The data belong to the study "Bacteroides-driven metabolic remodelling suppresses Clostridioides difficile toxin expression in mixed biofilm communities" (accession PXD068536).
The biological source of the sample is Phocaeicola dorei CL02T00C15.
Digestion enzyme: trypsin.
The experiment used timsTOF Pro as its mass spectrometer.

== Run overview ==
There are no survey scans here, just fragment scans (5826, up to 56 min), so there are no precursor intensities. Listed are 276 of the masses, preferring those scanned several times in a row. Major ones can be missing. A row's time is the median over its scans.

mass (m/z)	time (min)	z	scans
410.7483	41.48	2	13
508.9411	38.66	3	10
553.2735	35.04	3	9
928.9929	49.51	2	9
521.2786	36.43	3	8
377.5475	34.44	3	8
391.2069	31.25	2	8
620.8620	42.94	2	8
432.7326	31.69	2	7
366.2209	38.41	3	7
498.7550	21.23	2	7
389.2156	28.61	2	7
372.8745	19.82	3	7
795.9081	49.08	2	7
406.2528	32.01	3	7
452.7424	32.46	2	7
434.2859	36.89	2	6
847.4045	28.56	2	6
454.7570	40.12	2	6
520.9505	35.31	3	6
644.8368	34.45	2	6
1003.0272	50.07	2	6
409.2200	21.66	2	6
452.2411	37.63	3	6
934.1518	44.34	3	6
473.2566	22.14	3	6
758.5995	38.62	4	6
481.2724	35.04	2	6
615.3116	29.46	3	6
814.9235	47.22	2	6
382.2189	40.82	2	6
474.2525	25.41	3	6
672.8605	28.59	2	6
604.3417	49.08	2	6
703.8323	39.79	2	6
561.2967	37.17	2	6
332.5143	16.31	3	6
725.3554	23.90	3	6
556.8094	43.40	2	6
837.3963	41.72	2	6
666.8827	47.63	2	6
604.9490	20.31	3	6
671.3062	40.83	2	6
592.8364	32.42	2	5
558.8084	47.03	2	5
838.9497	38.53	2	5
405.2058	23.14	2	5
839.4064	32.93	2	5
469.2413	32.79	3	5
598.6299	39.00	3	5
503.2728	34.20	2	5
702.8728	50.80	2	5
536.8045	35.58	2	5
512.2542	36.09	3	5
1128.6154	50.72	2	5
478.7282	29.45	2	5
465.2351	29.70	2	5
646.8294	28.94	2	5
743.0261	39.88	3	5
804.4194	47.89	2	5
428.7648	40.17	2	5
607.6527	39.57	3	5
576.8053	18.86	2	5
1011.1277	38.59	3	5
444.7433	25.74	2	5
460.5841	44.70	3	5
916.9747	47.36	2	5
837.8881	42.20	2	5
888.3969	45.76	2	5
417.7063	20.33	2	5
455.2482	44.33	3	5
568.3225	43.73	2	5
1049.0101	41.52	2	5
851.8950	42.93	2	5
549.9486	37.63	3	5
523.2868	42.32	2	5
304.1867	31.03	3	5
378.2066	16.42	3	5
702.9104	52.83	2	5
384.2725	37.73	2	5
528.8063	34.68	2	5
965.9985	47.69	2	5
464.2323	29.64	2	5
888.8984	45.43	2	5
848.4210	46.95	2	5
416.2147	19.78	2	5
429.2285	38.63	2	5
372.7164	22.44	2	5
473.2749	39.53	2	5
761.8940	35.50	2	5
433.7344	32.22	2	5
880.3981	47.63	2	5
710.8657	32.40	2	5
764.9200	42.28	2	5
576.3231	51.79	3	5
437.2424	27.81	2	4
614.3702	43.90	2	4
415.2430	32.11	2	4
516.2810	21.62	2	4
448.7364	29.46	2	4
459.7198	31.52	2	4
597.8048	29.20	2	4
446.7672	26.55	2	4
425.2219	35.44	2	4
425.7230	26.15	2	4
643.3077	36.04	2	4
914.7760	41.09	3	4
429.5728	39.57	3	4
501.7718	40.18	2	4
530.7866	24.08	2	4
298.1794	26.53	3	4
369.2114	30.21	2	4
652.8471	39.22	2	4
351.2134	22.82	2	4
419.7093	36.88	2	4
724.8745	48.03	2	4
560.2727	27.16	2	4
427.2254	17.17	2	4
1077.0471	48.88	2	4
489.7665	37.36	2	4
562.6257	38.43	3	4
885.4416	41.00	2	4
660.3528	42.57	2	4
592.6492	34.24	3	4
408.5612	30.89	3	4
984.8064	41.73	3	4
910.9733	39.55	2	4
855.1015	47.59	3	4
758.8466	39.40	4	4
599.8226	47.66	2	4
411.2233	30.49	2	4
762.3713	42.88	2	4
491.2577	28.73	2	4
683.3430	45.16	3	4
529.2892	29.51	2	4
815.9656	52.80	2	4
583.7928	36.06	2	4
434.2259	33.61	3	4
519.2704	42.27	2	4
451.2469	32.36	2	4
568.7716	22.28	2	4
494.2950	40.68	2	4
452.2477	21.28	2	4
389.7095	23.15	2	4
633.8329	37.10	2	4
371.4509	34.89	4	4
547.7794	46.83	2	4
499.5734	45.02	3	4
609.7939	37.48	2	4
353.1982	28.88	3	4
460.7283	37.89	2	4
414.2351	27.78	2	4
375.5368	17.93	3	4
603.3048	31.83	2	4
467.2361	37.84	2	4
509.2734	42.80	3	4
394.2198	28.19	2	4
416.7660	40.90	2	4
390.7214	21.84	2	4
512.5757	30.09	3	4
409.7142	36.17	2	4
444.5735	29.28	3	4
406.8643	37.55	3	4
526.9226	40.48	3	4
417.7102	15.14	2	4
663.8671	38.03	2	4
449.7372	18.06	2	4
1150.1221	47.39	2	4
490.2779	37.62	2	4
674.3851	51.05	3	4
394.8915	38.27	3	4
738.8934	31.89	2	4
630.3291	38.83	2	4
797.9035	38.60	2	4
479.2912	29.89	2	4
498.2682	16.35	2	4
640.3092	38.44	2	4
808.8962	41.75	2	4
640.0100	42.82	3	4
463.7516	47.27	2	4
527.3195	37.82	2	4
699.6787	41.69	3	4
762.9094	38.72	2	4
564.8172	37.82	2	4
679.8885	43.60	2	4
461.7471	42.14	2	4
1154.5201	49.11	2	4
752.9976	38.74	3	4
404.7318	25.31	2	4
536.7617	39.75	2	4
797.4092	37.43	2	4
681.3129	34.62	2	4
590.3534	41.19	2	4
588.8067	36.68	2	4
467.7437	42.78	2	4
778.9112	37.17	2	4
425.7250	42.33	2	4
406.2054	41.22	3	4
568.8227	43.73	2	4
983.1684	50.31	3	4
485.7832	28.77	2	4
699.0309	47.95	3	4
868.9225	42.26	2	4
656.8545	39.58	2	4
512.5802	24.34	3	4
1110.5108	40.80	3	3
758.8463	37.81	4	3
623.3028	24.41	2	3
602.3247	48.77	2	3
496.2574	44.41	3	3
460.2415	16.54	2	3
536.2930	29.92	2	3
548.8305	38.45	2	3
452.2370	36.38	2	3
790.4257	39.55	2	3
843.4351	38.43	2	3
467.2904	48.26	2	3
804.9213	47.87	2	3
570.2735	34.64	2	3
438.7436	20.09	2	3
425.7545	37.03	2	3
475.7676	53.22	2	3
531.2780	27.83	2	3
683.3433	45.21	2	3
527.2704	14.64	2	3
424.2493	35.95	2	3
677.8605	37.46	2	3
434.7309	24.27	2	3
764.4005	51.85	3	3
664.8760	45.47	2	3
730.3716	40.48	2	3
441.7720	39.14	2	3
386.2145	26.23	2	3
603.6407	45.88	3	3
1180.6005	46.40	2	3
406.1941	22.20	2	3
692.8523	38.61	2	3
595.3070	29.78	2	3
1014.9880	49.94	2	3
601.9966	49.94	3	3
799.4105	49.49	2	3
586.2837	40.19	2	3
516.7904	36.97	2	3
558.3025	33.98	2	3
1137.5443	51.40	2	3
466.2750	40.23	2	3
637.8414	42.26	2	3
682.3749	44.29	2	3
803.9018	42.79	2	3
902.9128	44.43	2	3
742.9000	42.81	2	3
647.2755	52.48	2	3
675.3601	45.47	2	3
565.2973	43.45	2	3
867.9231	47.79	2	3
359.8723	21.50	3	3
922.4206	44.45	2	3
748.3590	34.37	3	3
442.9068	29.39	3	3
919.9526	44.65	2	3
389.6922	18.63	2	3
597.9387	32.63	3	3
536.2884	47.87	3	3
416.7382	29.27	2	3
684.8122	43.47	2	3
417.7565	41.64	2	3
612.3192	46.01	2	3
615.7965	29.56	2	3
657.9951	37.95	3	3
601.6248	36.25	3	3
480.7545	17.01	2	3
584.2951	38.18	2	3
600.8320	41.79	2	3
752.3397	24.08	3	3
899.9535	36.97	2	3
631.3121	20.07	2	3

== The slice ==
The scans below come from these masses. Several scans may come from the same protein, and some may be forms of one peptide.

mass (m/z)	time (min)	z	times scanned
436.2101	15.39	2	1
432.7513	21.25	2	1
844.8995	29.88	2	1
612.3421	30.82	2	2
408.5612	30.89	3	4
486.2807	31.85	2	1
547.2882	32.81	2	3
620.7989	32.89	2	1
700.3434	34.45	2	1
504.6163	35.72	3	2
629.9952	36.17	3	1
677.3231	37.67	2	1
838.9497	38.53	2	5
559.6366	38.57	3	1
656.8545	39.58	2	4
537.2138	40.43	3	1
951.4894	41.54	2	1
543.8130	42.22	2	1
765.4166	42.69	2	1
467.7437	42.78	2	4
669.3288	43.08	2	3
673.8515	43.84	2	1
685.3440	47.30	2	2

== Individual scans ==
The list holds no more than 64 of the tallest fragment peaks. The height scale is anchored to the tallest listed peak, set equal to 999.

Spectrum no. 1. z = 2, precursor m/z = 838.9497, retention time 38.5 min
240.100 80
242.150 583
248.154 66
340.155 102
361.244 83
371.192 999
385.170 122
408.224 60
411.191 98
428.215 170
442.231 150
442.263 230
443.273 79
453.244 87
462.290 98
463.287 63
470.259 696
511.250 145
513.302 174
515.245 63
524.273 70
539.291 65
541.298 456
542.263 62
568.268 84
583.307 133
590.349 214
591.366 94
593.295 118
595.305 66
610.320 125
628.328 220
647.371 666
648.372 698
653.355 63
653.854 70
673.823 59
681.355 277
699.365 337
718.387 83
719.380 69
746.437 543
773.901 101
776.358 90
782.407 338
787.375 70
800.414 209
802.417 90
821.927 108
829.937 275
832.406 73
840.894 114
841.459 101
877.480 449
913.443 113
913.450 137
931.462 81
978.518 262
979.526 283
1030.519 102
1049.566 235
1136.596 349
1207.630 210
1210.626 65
Identified fragments:
361.244,y(3)
462.290,y(4)
590.349,y(6)
647.371,y(7)
746.437,y(8)
877.480,y(9)
978.518,y(10)
1049.566,y(11)
1136.596,y(12)
1207.630,y(13)
653.854,y(14)²⁺
782.407,y(16)²⁺
242.150,b(2)
371.192,b(3)
470.259,b(4)
541.298,b(5)
628.328,b(6)
699.365,b(7)
800.414,b(8)
931.462,b(9)
1030.519,b(10)
524.273,b(5)-NH3
610.320,b(6)-H2O
681.355,b(7)-H2O
913.443,b(9)-H2O
442.263,a(4)
513.302,a(5)
829.937,p-H2O²⁺
428.215,int QEVA
979.526,y(10) isotope
Assignment: LQEVASATMVGGATLTK (99%)

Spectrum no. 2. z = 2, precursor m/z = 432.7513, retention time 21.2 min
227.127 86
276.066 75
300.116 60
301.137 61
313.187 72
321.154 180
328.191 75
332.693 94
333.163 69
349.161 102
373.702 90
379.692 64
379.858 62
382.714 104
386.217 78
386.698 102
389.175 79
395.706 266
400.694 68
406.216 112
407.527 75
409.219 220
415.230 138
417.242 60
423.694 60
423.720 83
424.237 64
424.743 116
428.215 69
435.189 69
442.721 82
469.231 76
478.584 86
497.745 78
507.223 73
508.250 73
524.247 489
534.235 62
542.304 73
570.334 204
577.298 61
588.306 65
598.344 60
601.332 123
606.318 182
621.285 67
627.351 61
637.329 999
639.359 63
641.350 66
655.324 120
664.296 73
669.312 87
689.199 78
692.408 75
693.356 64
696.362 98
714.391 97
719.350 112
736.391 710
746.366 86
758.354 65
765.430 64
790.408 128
Identified fragments:
409.219,y(3)
524.247,y(4)
637.329,y(5)
736.391,y(6)
321.154,y(2)-NH3
507.223,y(4)-NH3
424.237,p-NH3²⁺
Assignment: KVIDAYR (95%)

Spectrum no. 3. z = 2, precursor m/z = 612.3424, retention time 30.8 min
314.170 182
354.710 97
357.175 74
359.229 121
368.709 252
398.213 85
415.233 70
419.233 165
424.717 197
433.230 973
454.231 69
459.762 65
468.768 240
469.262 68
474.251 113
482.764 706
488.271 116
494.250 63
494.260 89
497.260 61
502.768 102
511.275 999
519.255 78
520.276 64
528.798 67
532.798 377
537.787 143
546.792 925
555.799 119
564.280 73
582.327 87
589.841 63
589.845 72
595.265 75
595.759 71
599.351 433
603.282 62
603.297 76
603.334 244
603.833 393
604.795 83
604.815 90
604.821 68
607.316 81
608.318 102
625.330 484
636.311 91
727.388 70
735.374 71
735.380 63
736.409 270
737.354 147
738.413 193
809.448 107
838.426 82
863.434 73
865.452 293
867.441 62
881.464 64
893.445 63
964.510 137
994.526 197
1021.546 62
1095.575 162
Identified fragments:
359.229,y(4)
488.271,y(5)
625.330,y(6)
738.413,y(7)
809.448,y(8)
994.526,y(10)
1095.575,y(11)
415.233,b(4)
599.351,b(6)
736.409,b(7)
368.709,b(7)²⁺
865.452,b(8)
433.230,b(8)²⁺
482.764,b(9)²⁺
1021.546,b(10)
511.275,b(10)²⁺
546.792,b(11)²⁺
607.316,y(6)-H2O
582.327,b(6)-NH3
424.717,b(8)-NH3²⁺
474.251,b(9)-NH3²⁺
537.787,b(11)-H2O²⁺
603.334,p-H2O²⁺
603.833,p-NH3²⁺
357.175,int EVGA
Assignment: KTNAALHEVGAL (99%)

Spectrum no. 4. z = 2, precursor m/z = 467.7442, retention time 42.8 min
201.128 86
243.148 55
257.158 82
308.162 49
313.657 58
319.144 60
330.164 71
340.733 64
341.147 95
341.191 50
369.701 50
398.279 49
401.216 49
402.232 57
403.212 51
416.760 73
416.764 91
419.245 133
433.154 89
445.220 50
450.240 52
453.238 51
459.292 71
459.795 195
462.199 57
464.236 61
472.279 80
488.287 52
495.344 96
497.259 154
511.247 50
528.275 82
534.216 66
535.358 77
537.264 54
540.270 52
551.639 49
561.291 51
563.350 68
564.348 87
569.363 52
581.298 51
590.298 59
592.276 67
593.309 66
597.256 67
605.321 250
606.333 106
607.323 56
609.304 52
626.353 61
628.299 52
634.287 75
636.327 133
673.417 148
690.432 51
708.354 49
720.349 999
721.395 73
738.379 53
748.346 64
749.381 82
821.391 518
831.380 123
Identified fragments:
419.245,y(3)
605.321,y(4)
720.349,y(5)
821.391,y(6)
330.164,b(3)
433.154,int DWM
Assignment: LTDWMIR (95%)

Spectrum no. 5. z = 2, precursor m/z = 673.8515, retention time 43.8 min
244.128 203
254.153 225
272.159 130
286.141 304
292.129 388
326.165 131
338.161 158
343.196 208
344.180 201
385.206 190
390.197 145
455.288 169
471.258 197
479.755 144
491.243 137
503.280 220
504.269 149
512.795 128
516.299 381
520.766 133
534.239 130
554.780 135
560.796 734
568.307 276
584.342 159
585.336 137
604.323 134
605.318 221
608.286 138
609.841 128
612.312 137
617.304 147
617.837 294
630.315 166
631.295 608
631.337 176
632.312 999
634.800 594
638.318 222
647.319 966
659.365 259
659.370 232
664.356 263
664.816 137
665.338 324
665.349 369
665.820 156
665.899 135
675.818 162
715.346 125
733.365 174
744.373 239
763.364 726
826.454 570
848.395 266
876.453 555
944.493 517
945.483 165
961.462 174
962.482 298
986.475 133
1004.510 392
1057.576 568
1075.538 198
Identified fragments:
390.197,y(3)
503.280,y(4)
763.364,y(6)
876.453,y(7)
1004.510,y(8)
1075.538,y(9)
617.304,y(11)²⁺
272.159,b(3)
343.196,b(4)
471.258,b(5)
584.342,b(6)
244.128,y(2)-NH3
254.153,b(3)-H2O
665.338,p-NH3²⁺
Assignment: LSAAQLMELENK (99%)

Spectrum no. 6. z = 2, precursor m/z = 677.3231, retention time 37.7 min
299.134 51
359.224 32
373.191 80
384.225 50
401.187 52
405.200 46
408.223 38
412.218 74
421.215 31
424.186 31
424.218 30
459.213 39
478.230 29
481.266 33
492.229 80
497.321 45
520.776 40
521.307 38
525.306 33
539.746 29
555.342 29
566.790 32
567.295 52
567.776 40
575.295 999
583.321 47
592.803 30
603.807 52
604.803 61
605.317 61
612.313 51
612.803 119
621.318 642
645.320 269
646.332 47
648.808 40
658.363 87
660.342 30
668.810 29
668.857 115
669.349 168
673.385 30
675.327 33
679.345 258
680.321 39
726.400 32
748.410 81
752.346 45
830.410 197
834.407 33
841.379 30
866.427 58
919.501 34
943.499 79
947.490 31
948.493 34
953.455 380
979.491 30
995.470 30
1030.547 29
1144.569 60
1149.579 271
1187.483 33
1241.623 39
Identified fragments:
405.200,y(3)
492.229,y(4)
605.317,y(5)
866.427,y(7)
953.455,y(8)
1149.579,y(10)
575.295,y(10)²⁺
648.808,y(11)²⁺
401.187,b(4)
424.218,b(5)-CH4SO
373.191,a(4)
645.320,p-CH4SO²⁺
668.810,p-NH3²⁺
Assignment: GM(ox)PVSNFLSEEK (99%)
Likely interfering peptide: LPNSLGDHIFNK, 2+, precursor 677.86. Ions: y(3) 408.223, b(4) 412.218, y(4) 521.307, b(5) 525.306, b(8) 834.407, y(8) 943.499, y(10) 1144.569, y(11) 1241.623

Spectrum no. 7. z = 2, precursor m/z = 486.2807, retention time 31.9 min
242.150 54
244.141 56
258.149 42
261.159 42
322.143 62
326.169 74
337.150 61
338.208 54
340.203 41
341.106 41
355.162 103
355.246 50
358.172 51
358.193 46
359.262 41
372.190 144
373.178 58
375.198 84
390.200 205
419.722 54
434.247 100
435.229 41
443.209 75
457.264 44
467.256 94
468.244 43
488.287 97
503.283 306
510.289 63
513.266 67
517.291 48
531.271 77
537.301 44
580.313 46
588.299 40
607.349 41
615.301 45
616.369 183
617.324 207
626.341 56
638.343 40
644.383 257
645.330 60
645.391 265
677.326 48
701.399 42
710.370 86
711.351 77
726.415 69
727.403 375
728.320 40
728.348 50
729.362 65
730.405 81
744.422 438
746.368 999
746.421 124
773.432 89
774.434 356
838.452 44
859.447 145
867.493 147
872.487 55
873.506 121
Identified fragments:
261.159,y(2)
390.200,y(3)
503.283,y(4)
616.369,y(5)
744.422,y(6)
372.190,y(3)-H2O
373.178,y(3)-NH3
726.415,y(6)-H2O
727.403,y(6)-NH3
Assignment: NIQLIENK (99%)

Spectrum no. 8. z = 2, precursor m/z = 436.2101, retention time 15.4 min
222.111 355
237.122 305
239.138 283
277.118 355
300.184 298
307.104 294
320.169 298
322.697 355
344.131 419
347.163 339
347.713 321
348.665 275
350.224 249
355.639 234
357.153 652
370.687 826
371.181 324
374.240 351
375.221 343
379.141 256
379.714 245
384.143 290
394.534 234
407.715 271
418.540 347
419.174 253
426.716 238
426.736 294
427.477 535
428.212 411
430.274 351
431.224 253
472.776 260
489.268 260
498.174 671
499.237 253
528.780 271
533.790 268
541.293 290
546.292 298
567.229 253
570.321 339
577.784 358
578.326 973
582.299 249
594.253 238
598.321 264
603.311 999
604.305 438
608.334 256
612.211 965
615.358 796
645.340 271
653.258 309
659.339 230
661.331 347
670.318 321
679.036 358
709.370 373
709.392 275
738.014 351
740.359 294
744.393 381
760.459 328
Identified fragments:
374.240,y(3)
603.311,y(5)
740.359,y(6)
370.687,y(6)²⁺
498.174,b(4)
612.211,b(5)
Assignment: MHDNNLK (85%); anything else (15%)

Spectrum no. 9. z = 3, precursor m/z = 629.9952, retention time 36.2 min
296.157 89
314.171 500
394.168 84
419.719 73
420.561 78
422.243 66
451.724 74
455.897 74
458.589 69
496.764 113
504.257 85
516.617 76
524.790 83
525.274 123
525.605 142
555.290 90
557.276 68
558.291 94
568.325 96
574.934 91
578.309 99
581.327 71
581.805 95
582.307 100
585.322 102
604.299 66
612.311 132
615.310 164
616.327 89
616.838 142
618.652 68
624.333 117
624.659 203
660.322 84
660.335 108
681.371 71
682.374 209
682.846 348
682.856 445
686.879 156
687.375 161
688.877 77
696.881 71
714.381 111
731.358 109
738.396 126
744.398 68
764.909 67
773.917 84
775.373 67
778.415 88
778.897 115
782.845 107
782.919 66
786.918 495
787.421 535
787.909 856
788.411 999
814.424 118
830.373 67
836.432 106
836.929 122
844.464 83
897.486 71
Identified fragments: no ion series assigned
Assignment: none found

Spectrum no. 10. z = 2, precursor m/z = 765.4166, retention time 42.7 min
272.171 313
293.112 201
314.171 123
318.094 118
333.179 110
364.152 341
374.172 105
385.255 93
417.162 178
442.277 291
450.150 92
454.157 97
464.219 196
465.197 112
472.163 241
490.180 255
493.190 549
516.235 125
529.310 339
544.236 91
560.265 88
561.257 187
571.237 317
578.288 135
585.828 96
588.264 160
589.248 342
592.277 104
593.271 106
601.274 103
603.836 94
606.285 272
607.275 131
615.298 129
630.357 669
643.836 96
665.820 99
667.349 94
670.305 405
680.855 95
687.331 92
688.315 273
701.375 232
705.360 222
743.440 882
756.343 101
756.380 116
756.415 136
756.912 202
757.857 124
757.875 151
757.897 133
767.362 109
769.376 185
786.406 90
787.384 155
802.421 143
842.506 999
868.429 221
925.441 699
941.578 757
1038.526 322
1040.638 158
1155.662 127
Identified fragments:
272.171,y(2)
385.255,y(3)
442.277,y(4)
529.310,y(5)
630.357,y(6)
743.440,y(7)
842.506,y(8)
941.578,y(9)
1040.638,y(10)
1155.662,y(11)
490.180,b(5)
589.248,b(6)
688.315,b(7)
787.384,b(8)
472.163,b(5)-H2O
571.237,b(6)-H2O
670.305,b(7)-H2O
769.376,b(8)-H2O
756.415,p-H2O²⁺
314.171,int DVV
318.094,int N(deam)SD
417.162,int N(deam)SDV
756.912,p-H2O²⁺ isotope
Assignment: TAN(deam)SDVVVITSGIPR (95%)

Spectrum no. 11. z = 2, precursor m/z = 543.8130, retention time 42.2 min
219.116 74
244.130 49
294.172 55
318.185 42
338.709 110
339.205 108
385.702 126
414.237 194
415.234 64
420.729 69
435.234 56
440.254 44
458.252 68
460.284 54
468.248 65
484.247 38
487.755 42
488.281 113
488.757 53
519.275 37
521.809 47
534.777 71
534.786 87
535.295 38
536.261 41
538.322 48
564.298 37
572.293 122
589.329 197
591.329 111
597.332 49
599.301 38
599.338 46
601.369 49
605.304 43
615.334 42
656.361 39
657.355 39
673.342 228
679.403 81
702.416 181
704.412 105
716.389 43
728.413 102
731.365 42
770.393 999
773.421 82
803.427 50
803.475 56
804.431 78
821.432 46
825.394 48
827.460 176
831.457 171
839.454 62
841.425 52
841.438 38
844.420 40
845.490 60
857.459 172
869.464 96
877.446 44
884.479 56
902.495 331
Identified fragments:
488.281,y(4)
589.329,y(5)
702.416,y(6)
831.457,y(7)
902.495,y(8)
599.338,b(6)
884.479,y(8)-H2O
535.295,p-NH3²⁺
Assignment: AIAELTELAR (90%)

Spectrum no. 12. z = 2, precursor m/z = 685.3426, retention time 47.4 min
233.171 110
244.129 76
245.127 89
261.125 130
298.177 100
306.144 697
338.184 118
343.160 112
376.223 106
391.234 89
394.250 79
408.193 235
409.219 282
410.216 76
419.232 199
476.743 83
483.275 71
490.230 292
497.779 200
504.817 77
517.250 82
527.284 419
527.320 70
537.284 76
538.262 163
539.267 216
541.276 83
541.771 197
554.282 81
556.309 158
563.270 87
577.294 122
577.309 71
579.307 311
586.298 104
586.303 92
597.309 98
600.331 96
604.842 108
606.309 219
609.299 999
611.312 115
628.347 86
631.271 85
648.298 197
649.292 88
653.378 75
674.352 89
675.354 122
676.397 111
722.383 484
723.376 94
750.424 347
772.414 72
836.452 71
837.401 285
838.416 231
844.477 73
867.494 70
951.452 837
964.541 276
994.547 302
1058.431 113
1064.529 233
Identified fragments:
338.184,y(2)
409.219,y(3)
538.262,y(4)
609.299,y(5)
722.383,y(6)
837.401,y(7)
951.452,y(8)
1064.529,y(9)
606.309,y(10)²⁺
306.144,b(3)
419.232,b(4)
648.298,b(6)
597.309,y(10)-H2O²⁺
631.271,b(6)-NH3
391.234,a(4)
343.160,int LND
490.230,int FLND
Assignment: SAFLNDIAEAYR (99%)

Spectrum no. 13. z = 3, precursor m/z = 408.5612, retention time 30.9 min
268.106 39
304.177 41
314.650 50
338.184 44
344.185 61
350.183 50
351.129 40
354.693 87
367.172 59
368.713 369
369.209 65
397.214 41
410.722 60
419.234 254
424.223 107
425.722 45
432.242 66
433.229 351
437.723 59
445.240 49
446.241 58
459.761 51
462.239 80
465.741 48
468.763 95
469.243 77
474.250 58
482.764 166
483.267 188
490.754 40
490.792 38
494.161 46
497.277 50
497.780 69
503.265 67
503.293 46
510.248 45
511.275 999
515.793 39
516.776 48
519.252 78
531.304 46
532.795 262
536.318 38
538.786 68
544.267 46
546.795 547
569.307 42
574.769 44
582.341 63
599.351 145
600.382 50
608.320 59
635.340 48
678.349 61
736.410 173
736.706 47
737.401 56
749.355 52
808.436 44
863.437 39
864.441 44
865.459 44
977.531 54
The same neutral mass as scan 3, in a different charge state and at about the same time. The peaks in common include that scan's b(6), b(7), b(7)²⁺, b(8), b(8)²⁺, b(9)²⁺, b(10)²⁺ and b(11)²⁺.
Identified fragments:
599.351,b(6)
736.410,b(7)
368.713,b(7)²⁺
865.459,b(8)
433.229,b(8)²⁺
482.764,b(9)²⁺
511.275,b(10)²⁺
546.795,b(11)²⁺
397.214,b(4)-H2O
469.243,b(5)-NH3
424.223,b(8)-H2O²⁺
474.250,b(9)-NH3²⁺
483.267,b(9)²⁺ isotope
Assignment: KTNAALHEVGAL (98%)

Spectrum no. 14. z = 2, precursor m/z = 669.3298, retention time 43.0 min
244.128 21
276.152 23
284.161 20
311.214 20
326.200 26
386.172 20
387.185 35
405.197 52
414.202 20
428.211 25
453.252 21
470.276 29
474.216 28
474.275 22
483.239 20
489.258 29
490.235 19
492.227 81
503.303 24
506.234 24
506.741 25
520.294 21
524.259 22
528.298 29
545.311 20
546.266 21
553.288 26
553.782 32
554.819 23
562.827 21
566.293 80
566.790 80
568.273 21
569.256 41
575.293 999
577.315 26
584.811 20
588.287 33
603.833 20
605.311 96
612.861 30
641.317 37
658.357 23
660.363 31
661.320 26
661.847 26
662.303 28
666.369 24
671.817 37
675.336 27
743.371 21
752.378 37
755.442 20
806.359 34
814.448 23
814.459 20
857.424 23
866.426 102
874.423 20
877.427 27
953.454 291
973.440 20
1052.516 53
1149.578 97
Relative to scan 6, the neutral mass is about 15.99 Da lighter. Recurring here: that scan's y(3), y(4), y(5), y(7), y(8), y(10) and y(10)²⁺.
Identified fragments:
276.152,y(2)
405.197,y(3)
492.227,y(4)
605.311,y(5)
752.378,y(6)
866.426,y(7)
953.454,y(8)
1052.516,y(9)
1149.578,y(10)
575.293,y(10)²⁺
387.185,y(3)-H2O
474.216,y(4)-H2O
588.287,y(5)-NH3
566.293,y(10)-H2O²⁺
566.790,y(10)-NH3²⁺
284.161,int PVS
658.357,int PVSNFL
Assignment: GMPVSNFLSEEK (99%)

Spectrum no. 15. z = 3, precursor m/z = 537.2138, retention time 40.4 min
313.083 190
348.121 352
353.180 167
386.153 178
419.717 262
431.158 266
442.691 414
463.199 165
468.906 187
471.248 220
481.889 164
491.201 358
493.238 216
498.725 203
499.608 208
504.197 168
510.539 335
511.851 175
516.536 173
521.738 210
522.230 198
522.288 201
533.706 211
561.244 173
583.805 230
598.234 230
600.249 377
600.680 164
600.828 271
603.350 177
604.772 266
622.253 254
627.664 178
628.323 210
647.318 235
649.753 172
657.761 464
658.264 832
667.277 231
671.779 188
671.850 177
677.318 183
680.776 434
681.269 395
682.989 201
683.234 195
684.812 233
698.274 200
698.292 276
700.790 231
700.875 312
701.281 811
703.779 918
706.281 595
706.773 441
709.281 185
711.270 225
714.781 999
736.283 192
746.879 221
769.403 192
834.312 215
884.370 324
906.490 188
Identified fragments:
884.370,b(7)
442.691,b(7)²⁺
600.249,b(9)²⁺
657.761,b(10)²⁺
714.781,b(11)²⁺
703.779,y(10)-NH3²⁺
463.199,b(4)-H2O
706.281,b(11)-NH3²⁺
431.158,int WED
561.244,int EFFH
Assignment: GEFFHEHWEDNY (85%); anything else (15%)

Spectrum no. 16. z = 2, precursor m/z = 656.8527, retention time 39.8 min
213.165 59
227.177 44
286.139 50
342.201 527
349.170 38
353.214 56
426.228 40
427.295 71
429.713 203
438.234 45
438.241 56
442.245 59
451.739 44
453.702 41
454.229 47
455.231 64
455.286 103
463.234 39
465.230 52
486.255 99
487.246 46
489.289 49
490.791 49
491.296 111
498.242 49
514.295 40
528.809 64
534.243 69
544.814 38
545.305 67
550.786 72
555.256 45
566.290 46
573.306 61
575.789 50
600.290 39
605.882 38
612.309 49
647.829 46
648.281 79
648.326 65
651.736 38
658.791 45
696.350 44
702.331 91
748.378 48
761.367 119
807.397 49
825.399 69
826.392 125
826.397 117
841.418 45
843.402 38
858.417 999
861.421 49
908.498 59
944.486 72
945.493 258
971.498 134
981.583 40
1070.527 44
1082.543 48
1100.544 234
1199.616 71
Identified fragments:
534.243,y(4)
648.281,y(5)
761.367,y(6)
858.417,y(7)
429.713,y(7)²⁺
971.498,y(8)
486.255,y(8)²⁺
1100.544,y(9)
1199.616,y(10)
342.201,b(3)
455.286,b(4)
908.498,b(8)
1082.543,y(9)-H2O
454.229,int PLNE
Assignment: IVELPLNEEEK (99%)

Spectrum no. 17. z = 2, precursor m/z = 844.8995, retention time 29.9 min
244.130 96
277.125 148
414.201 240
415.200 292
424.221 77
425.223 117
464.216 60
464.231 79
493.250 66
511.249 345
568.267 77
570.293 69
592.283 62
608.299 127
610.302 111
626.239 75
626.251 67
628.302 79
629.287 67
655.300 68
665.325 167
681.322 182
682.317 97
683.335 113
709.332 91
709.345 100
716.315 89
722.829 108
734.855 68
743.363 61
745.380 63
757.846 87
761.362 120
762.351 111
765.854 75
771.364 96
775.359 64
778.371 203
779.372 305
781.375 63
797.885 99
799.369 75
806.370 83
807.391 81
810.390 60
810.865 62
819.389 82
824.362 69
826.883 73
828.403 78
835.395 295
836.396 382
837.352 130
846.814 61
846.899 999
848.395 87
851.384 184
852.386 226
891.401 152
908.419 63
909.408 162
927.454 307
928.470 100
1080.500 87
Identified fragments:
745.380,y(7)
709.345,y(13)²⁺
244.130,a(3)
836.396,p-NH3²⁺
Assignment: AAEWGATEQNQATVGR (60%); M(ox)DYRVVMPQFQMK (5%); anything else (35%)
More than one peptide fits the precursor and some of the fragments.

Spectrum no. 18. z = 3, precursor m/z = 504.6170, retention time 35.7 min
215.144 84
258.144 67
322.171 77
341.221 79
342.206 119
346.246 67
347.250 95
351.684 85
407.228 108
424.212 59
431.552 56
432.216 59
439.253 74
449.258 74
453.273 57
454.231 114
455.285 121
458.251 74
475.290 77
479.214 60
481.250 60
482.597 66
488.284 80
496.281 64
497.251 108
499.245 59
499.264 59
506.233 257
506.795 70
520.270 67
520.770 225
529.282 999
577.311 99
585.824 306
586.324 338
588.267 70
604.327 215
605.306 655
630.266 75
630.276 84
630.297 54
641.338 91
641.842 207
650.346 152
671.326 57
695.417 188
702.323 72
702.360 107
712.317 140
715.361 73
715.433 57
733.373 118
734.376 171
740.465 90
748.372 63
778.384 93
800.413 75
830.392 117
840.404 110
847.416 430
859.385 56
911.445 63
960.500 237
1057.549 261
Against scan 16, the neutral mass is about 199.14 Da heavier. Shared peaks include that scan's b(3) and b(4). Moved by the same mass, divided by the ion's charge: scan 16's y(4) to 733.373 (y(6) here), y(5) to 847.416 (y(7) here), y(6) to 960.500 (y(8) here), y(7) to 1057.549 (y(9) here), y(7)²⁺ to 529.282 (y(9)²⁺ here).
Identified fragments:
346.246,y(3)
475.290,y(4)
604.327,y(5)
733.373,y(6)
847.416,y(7)
424.212,y(7)²⁺
960.500,y(8)
1057.549,y(9)
529.282,y(9)²⁺
585.824,y(10)²⁺
650.346,y(11)²⁺
342.206,b(3)
455.285,b(4)
586.324,y(5)-H2O
715.361,y(6)-H2O
830.392,y(7)-NH3
520.270,y(9)-H2O²⁺
520.770,y(9)-NH3²⁺
577.311,y(10)-NH3²⁺
641.338,y(11)-H2O²⁺
258.144,int EK
439.253,int VELP
453.273,int ELPL
454.231,int PLNE
712.317,int PLNEEE
Assignment: IVELPLNEEEKAK (99%)

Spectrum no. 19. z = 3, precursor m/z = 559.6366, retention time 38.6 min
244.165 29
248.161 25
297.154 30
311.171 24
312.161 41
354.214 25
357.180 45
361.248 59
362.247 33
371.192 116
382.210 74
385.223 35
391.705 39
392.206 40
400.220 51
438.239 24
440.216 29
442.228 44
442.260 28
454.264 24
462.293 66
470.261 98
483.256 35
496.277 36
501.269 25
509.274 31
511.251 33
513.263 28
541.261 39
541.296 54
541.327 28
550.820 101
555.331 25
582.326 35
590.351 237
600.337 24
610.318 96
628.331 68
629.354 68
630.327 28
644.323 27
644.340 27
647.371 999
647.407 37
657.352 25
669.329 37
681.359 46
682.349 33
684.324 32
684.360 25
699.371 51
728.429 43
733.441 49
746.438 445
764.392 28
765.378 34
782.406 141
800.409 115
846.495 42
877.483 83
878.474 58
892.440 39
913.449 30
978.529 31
The same neutral mass as scan 1, at another charge and at about the same time. Shared peaks include scan 1's y(3), y(4), y(6), y(7), y(8), y(9), y(10) and y(16)²⁺.
Identified fragments:
248.161,y(2)
361.248,y(3)
462.293,y(4)
590.351,y(6)
647.371,y(7)
746.438,y(8)
877.483,y(9)
978.529,y(10)
782.406,y(16)²⁺
371.192,b(3)
470.261,b(4)
541.296,b(5)
628.331,b(6)
699.371,b(7)
800.409,b(8)
629.354,y(7)-H2O
728.429,y(8)-H2O
610.318,b(6)-H2O
681.359,b(7)-H2O
682.349,b(7)-NH3
913.449,b(9)-H2O
600.337,a(6)
Assignment: LQEVASATMVGGATLTK (99%)

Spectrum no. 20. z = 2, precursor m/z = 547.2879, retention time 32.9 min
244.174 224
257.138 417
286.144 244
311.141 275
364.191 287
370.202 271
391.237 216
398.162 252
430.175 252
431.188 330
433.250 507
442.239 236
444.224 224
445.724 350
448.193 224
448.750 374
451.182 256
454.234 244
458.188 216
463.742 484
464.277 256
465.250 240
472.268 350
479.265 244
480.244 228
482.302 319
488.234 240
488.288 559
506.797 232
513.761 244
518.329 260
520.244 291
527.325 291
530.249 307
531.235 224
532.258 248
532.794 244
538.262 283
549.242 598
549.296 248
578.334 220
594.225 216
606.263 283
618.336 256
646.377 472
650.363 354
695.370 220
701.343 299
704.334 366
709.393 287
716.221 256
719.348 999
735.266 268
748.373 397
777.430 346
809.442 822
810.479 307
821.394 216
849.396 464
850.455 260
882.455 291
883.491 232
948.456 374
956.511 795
Identified fragments:
646.377,y(6)
809.442,y(7)
956.511,y(8)
448.193,b(3)
549.242,b(4)
719.348,b(6)
527.325,y(5)-H2O
531.235,b(4)-H2O
701.343,b(6)-H2O
257.138,a(2)
Assignment: HFYTIGEVK (99%)

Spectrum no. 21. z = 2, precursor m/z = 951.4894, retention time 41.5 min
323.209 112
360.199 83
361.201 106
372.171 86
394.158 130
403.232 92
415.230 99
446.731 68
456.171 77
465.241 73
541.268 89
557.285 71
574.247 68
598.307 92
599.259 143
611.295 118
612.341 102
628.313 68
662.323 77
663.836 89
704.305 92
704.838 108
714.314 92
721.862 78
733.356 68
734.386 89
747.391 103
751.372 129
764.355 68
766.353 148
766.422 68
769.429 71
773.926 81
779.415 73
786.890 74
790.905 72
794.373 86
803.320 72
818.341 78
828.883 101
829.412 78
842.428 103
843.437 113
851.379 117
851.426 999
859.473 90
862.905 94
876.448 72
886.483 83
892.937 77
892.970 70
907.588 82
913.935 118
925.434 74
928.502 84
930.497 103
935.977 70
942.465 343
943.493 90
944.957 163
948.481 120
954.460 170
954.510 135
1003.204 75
Identified fragments:
360.199,y(3)
734.386,y(6)
948.481,y(8)
851.426,y(15)²⁺
612.341,b(6)
930.497,y(8)-H2O
794.373,y(14)-NH3²⁺
842.428,y(15)-H2O²⁺
942.465,p-H2O²⁺
Assignment: TVPGKEENVVDNFIANR (90%)

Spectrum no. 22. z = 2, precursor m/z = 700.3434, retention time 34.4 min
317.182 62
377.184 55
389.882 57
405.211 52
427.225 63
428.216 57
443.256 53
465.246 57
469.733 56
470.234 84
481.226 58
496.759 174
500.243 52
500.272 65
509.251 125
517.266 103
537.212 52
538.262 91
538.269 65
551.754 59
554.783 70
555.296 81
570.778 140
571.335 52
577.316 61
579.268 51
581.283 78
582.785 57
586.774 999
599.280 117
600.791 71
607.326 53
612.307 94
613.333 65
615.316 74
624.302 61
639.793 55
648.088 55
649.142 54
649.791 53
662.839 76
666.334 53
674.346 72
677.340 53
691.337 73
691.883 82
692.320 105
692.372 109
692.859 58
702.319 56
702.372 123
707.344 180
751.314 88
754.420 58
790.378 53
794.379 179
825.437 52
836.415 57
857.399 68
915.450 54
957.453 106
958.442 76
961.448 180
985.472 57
Identified fragments:
707.344,y(6)
794.379,y(7)
957.453,y(8)
443.256,b(4)
691.337,p-H2O²⁺
Assignment: TVLEYSPSQGYR (90%)

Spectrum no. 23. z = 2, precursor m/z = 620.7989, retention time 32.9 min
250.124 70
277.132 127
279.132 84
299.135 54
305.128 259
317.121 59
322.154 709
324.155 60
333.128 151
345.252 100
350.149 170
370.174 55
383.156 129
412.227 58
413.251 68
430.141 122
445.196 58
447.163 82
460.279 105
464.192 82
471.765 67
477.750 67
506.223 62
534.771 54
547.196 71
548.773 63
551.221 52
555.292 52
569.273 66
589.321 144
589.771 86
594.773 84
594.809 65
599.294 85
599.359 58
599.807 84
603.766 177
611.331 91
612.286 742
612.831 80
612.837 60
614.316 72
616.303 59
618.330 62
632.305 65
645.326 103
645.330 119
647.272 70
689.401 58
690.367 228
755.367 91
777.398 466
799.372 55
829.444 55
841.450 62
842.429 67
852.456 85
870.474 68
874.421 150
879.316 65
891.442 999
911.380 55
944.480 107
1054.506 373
Identified fragments:
345.252,y(3)
460.279,y(4)
589.321,y(5)
690.367,y(6)
777.398,y(7)
891.442,y(8)
1054.506,y(9)
350.149,b(2)
464.192,b(3)
551.221,b(4)
874.421,y(8)-NH3
447.163,b(3)-NH3
879.316,b(7)-NH3
322.154,a(2)
612.286,p-NH3²⁺
445.196,int TEDV
Assignment: WYNSTEDVVK (99%)

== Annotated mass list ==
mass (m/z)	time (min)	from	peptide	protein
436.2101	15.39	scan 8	MHDNNLK	beta-N-acetylhexosaminidase (A0A858XR42)
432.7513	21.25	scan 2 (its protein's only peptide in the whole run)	KVIDAYR	Tetratricopeptide repeat protein (A0A5C6L947) (rests on one peptide)
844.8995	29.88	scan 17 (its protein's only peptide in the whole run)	AAEWGATEQNQATVGR (uncertain)	Cell surface protein (A0A4Q5HQR8), if the peptide is right (rests on one peptide)
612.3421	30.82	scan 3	KTNAALHEVGAL	mdh
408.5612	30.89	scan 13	KTNAALHEVGAL	mdh
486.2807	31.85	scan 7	NIQLIENK	Metallophosphoesterase (A0AA95KVL4)
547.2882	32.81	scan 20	HFYTIGEVK	beta-N-acetylhexosaminidase (A0A858XR42)
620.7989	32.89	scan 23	WYNSTEDVVK	Metallophosphoesterase (A0AA95KVL4)
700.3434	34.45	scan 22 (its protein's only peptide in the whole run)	TVLEYSPSQGYR	Pyridoxal phosphate-dependent aminotransferase (A0A5C6KRP4) (rests on one peptide)
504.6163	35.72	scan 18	IVELPLNEEEKAK	mdh
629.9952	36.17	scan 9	no label	-
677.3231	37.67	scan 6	GM(ox)PVSNFLSEEK	mdh
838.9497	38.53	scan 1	LQEVASATMVGGATLTK	mdh
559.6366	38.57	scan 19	LQEVASATMVGGATLTK	mdh
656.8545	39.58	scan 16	IVELPLNEEEK	mdh
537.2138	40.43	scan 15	GEFFHEHWEDNY	gnd
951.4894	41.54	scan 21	TVPGKEENVVDNFIANR	gnd
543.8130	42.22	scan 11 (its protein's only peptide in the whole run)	AIAELTELAR	Lipoprotein (A0A5C6KXU9) (rests on one peptide)
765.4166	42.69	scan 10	TAN(deam)SDVVVITSGIPR	mdh
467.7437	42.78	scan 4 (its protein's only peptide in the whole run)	LTDWMIR	Glycosyl hydrolase (A0AAX2R9K9) (rests on one peptide)
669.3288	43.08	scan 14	GMPVSNFLSEEK	mdh
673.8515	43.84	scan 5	LSAAQLMELENK	rocD
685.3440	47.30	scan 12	SAFLNDIAEAYR	gnd

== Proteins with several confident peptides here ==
- Scans 1, 3, 6, 10, 13, 14, 16, 18 and 19: 6 peptides of Malate dehydrogenase (mdh, A0A076IW52). These scans cover residues 69-83, 192-220, 280-292 and 302-313 of its 313 residues.
- Scans 7 and 23: 2 peptides of Metallophosphoesterase (QNN11_11210, A0AA95KVL4). These scans cover residues 40-47 and 65-74 of its 268 residues.
- Scans 8 and 20: 2 peptides of beta-N-acetylhexosaminidase (GKD17_16755, A0A858XR42). These scans cover residues 177-185 and 371-377 of its 768 residues.
- Scans 12, 15 and 21: 3 peptides of 6-phosphogluconate dehydrogenase, decarboxylating (gnd, A0A4R4GHJ3). These scans cover residues 35-51, 374-385 and 467-478 of its 478 residues.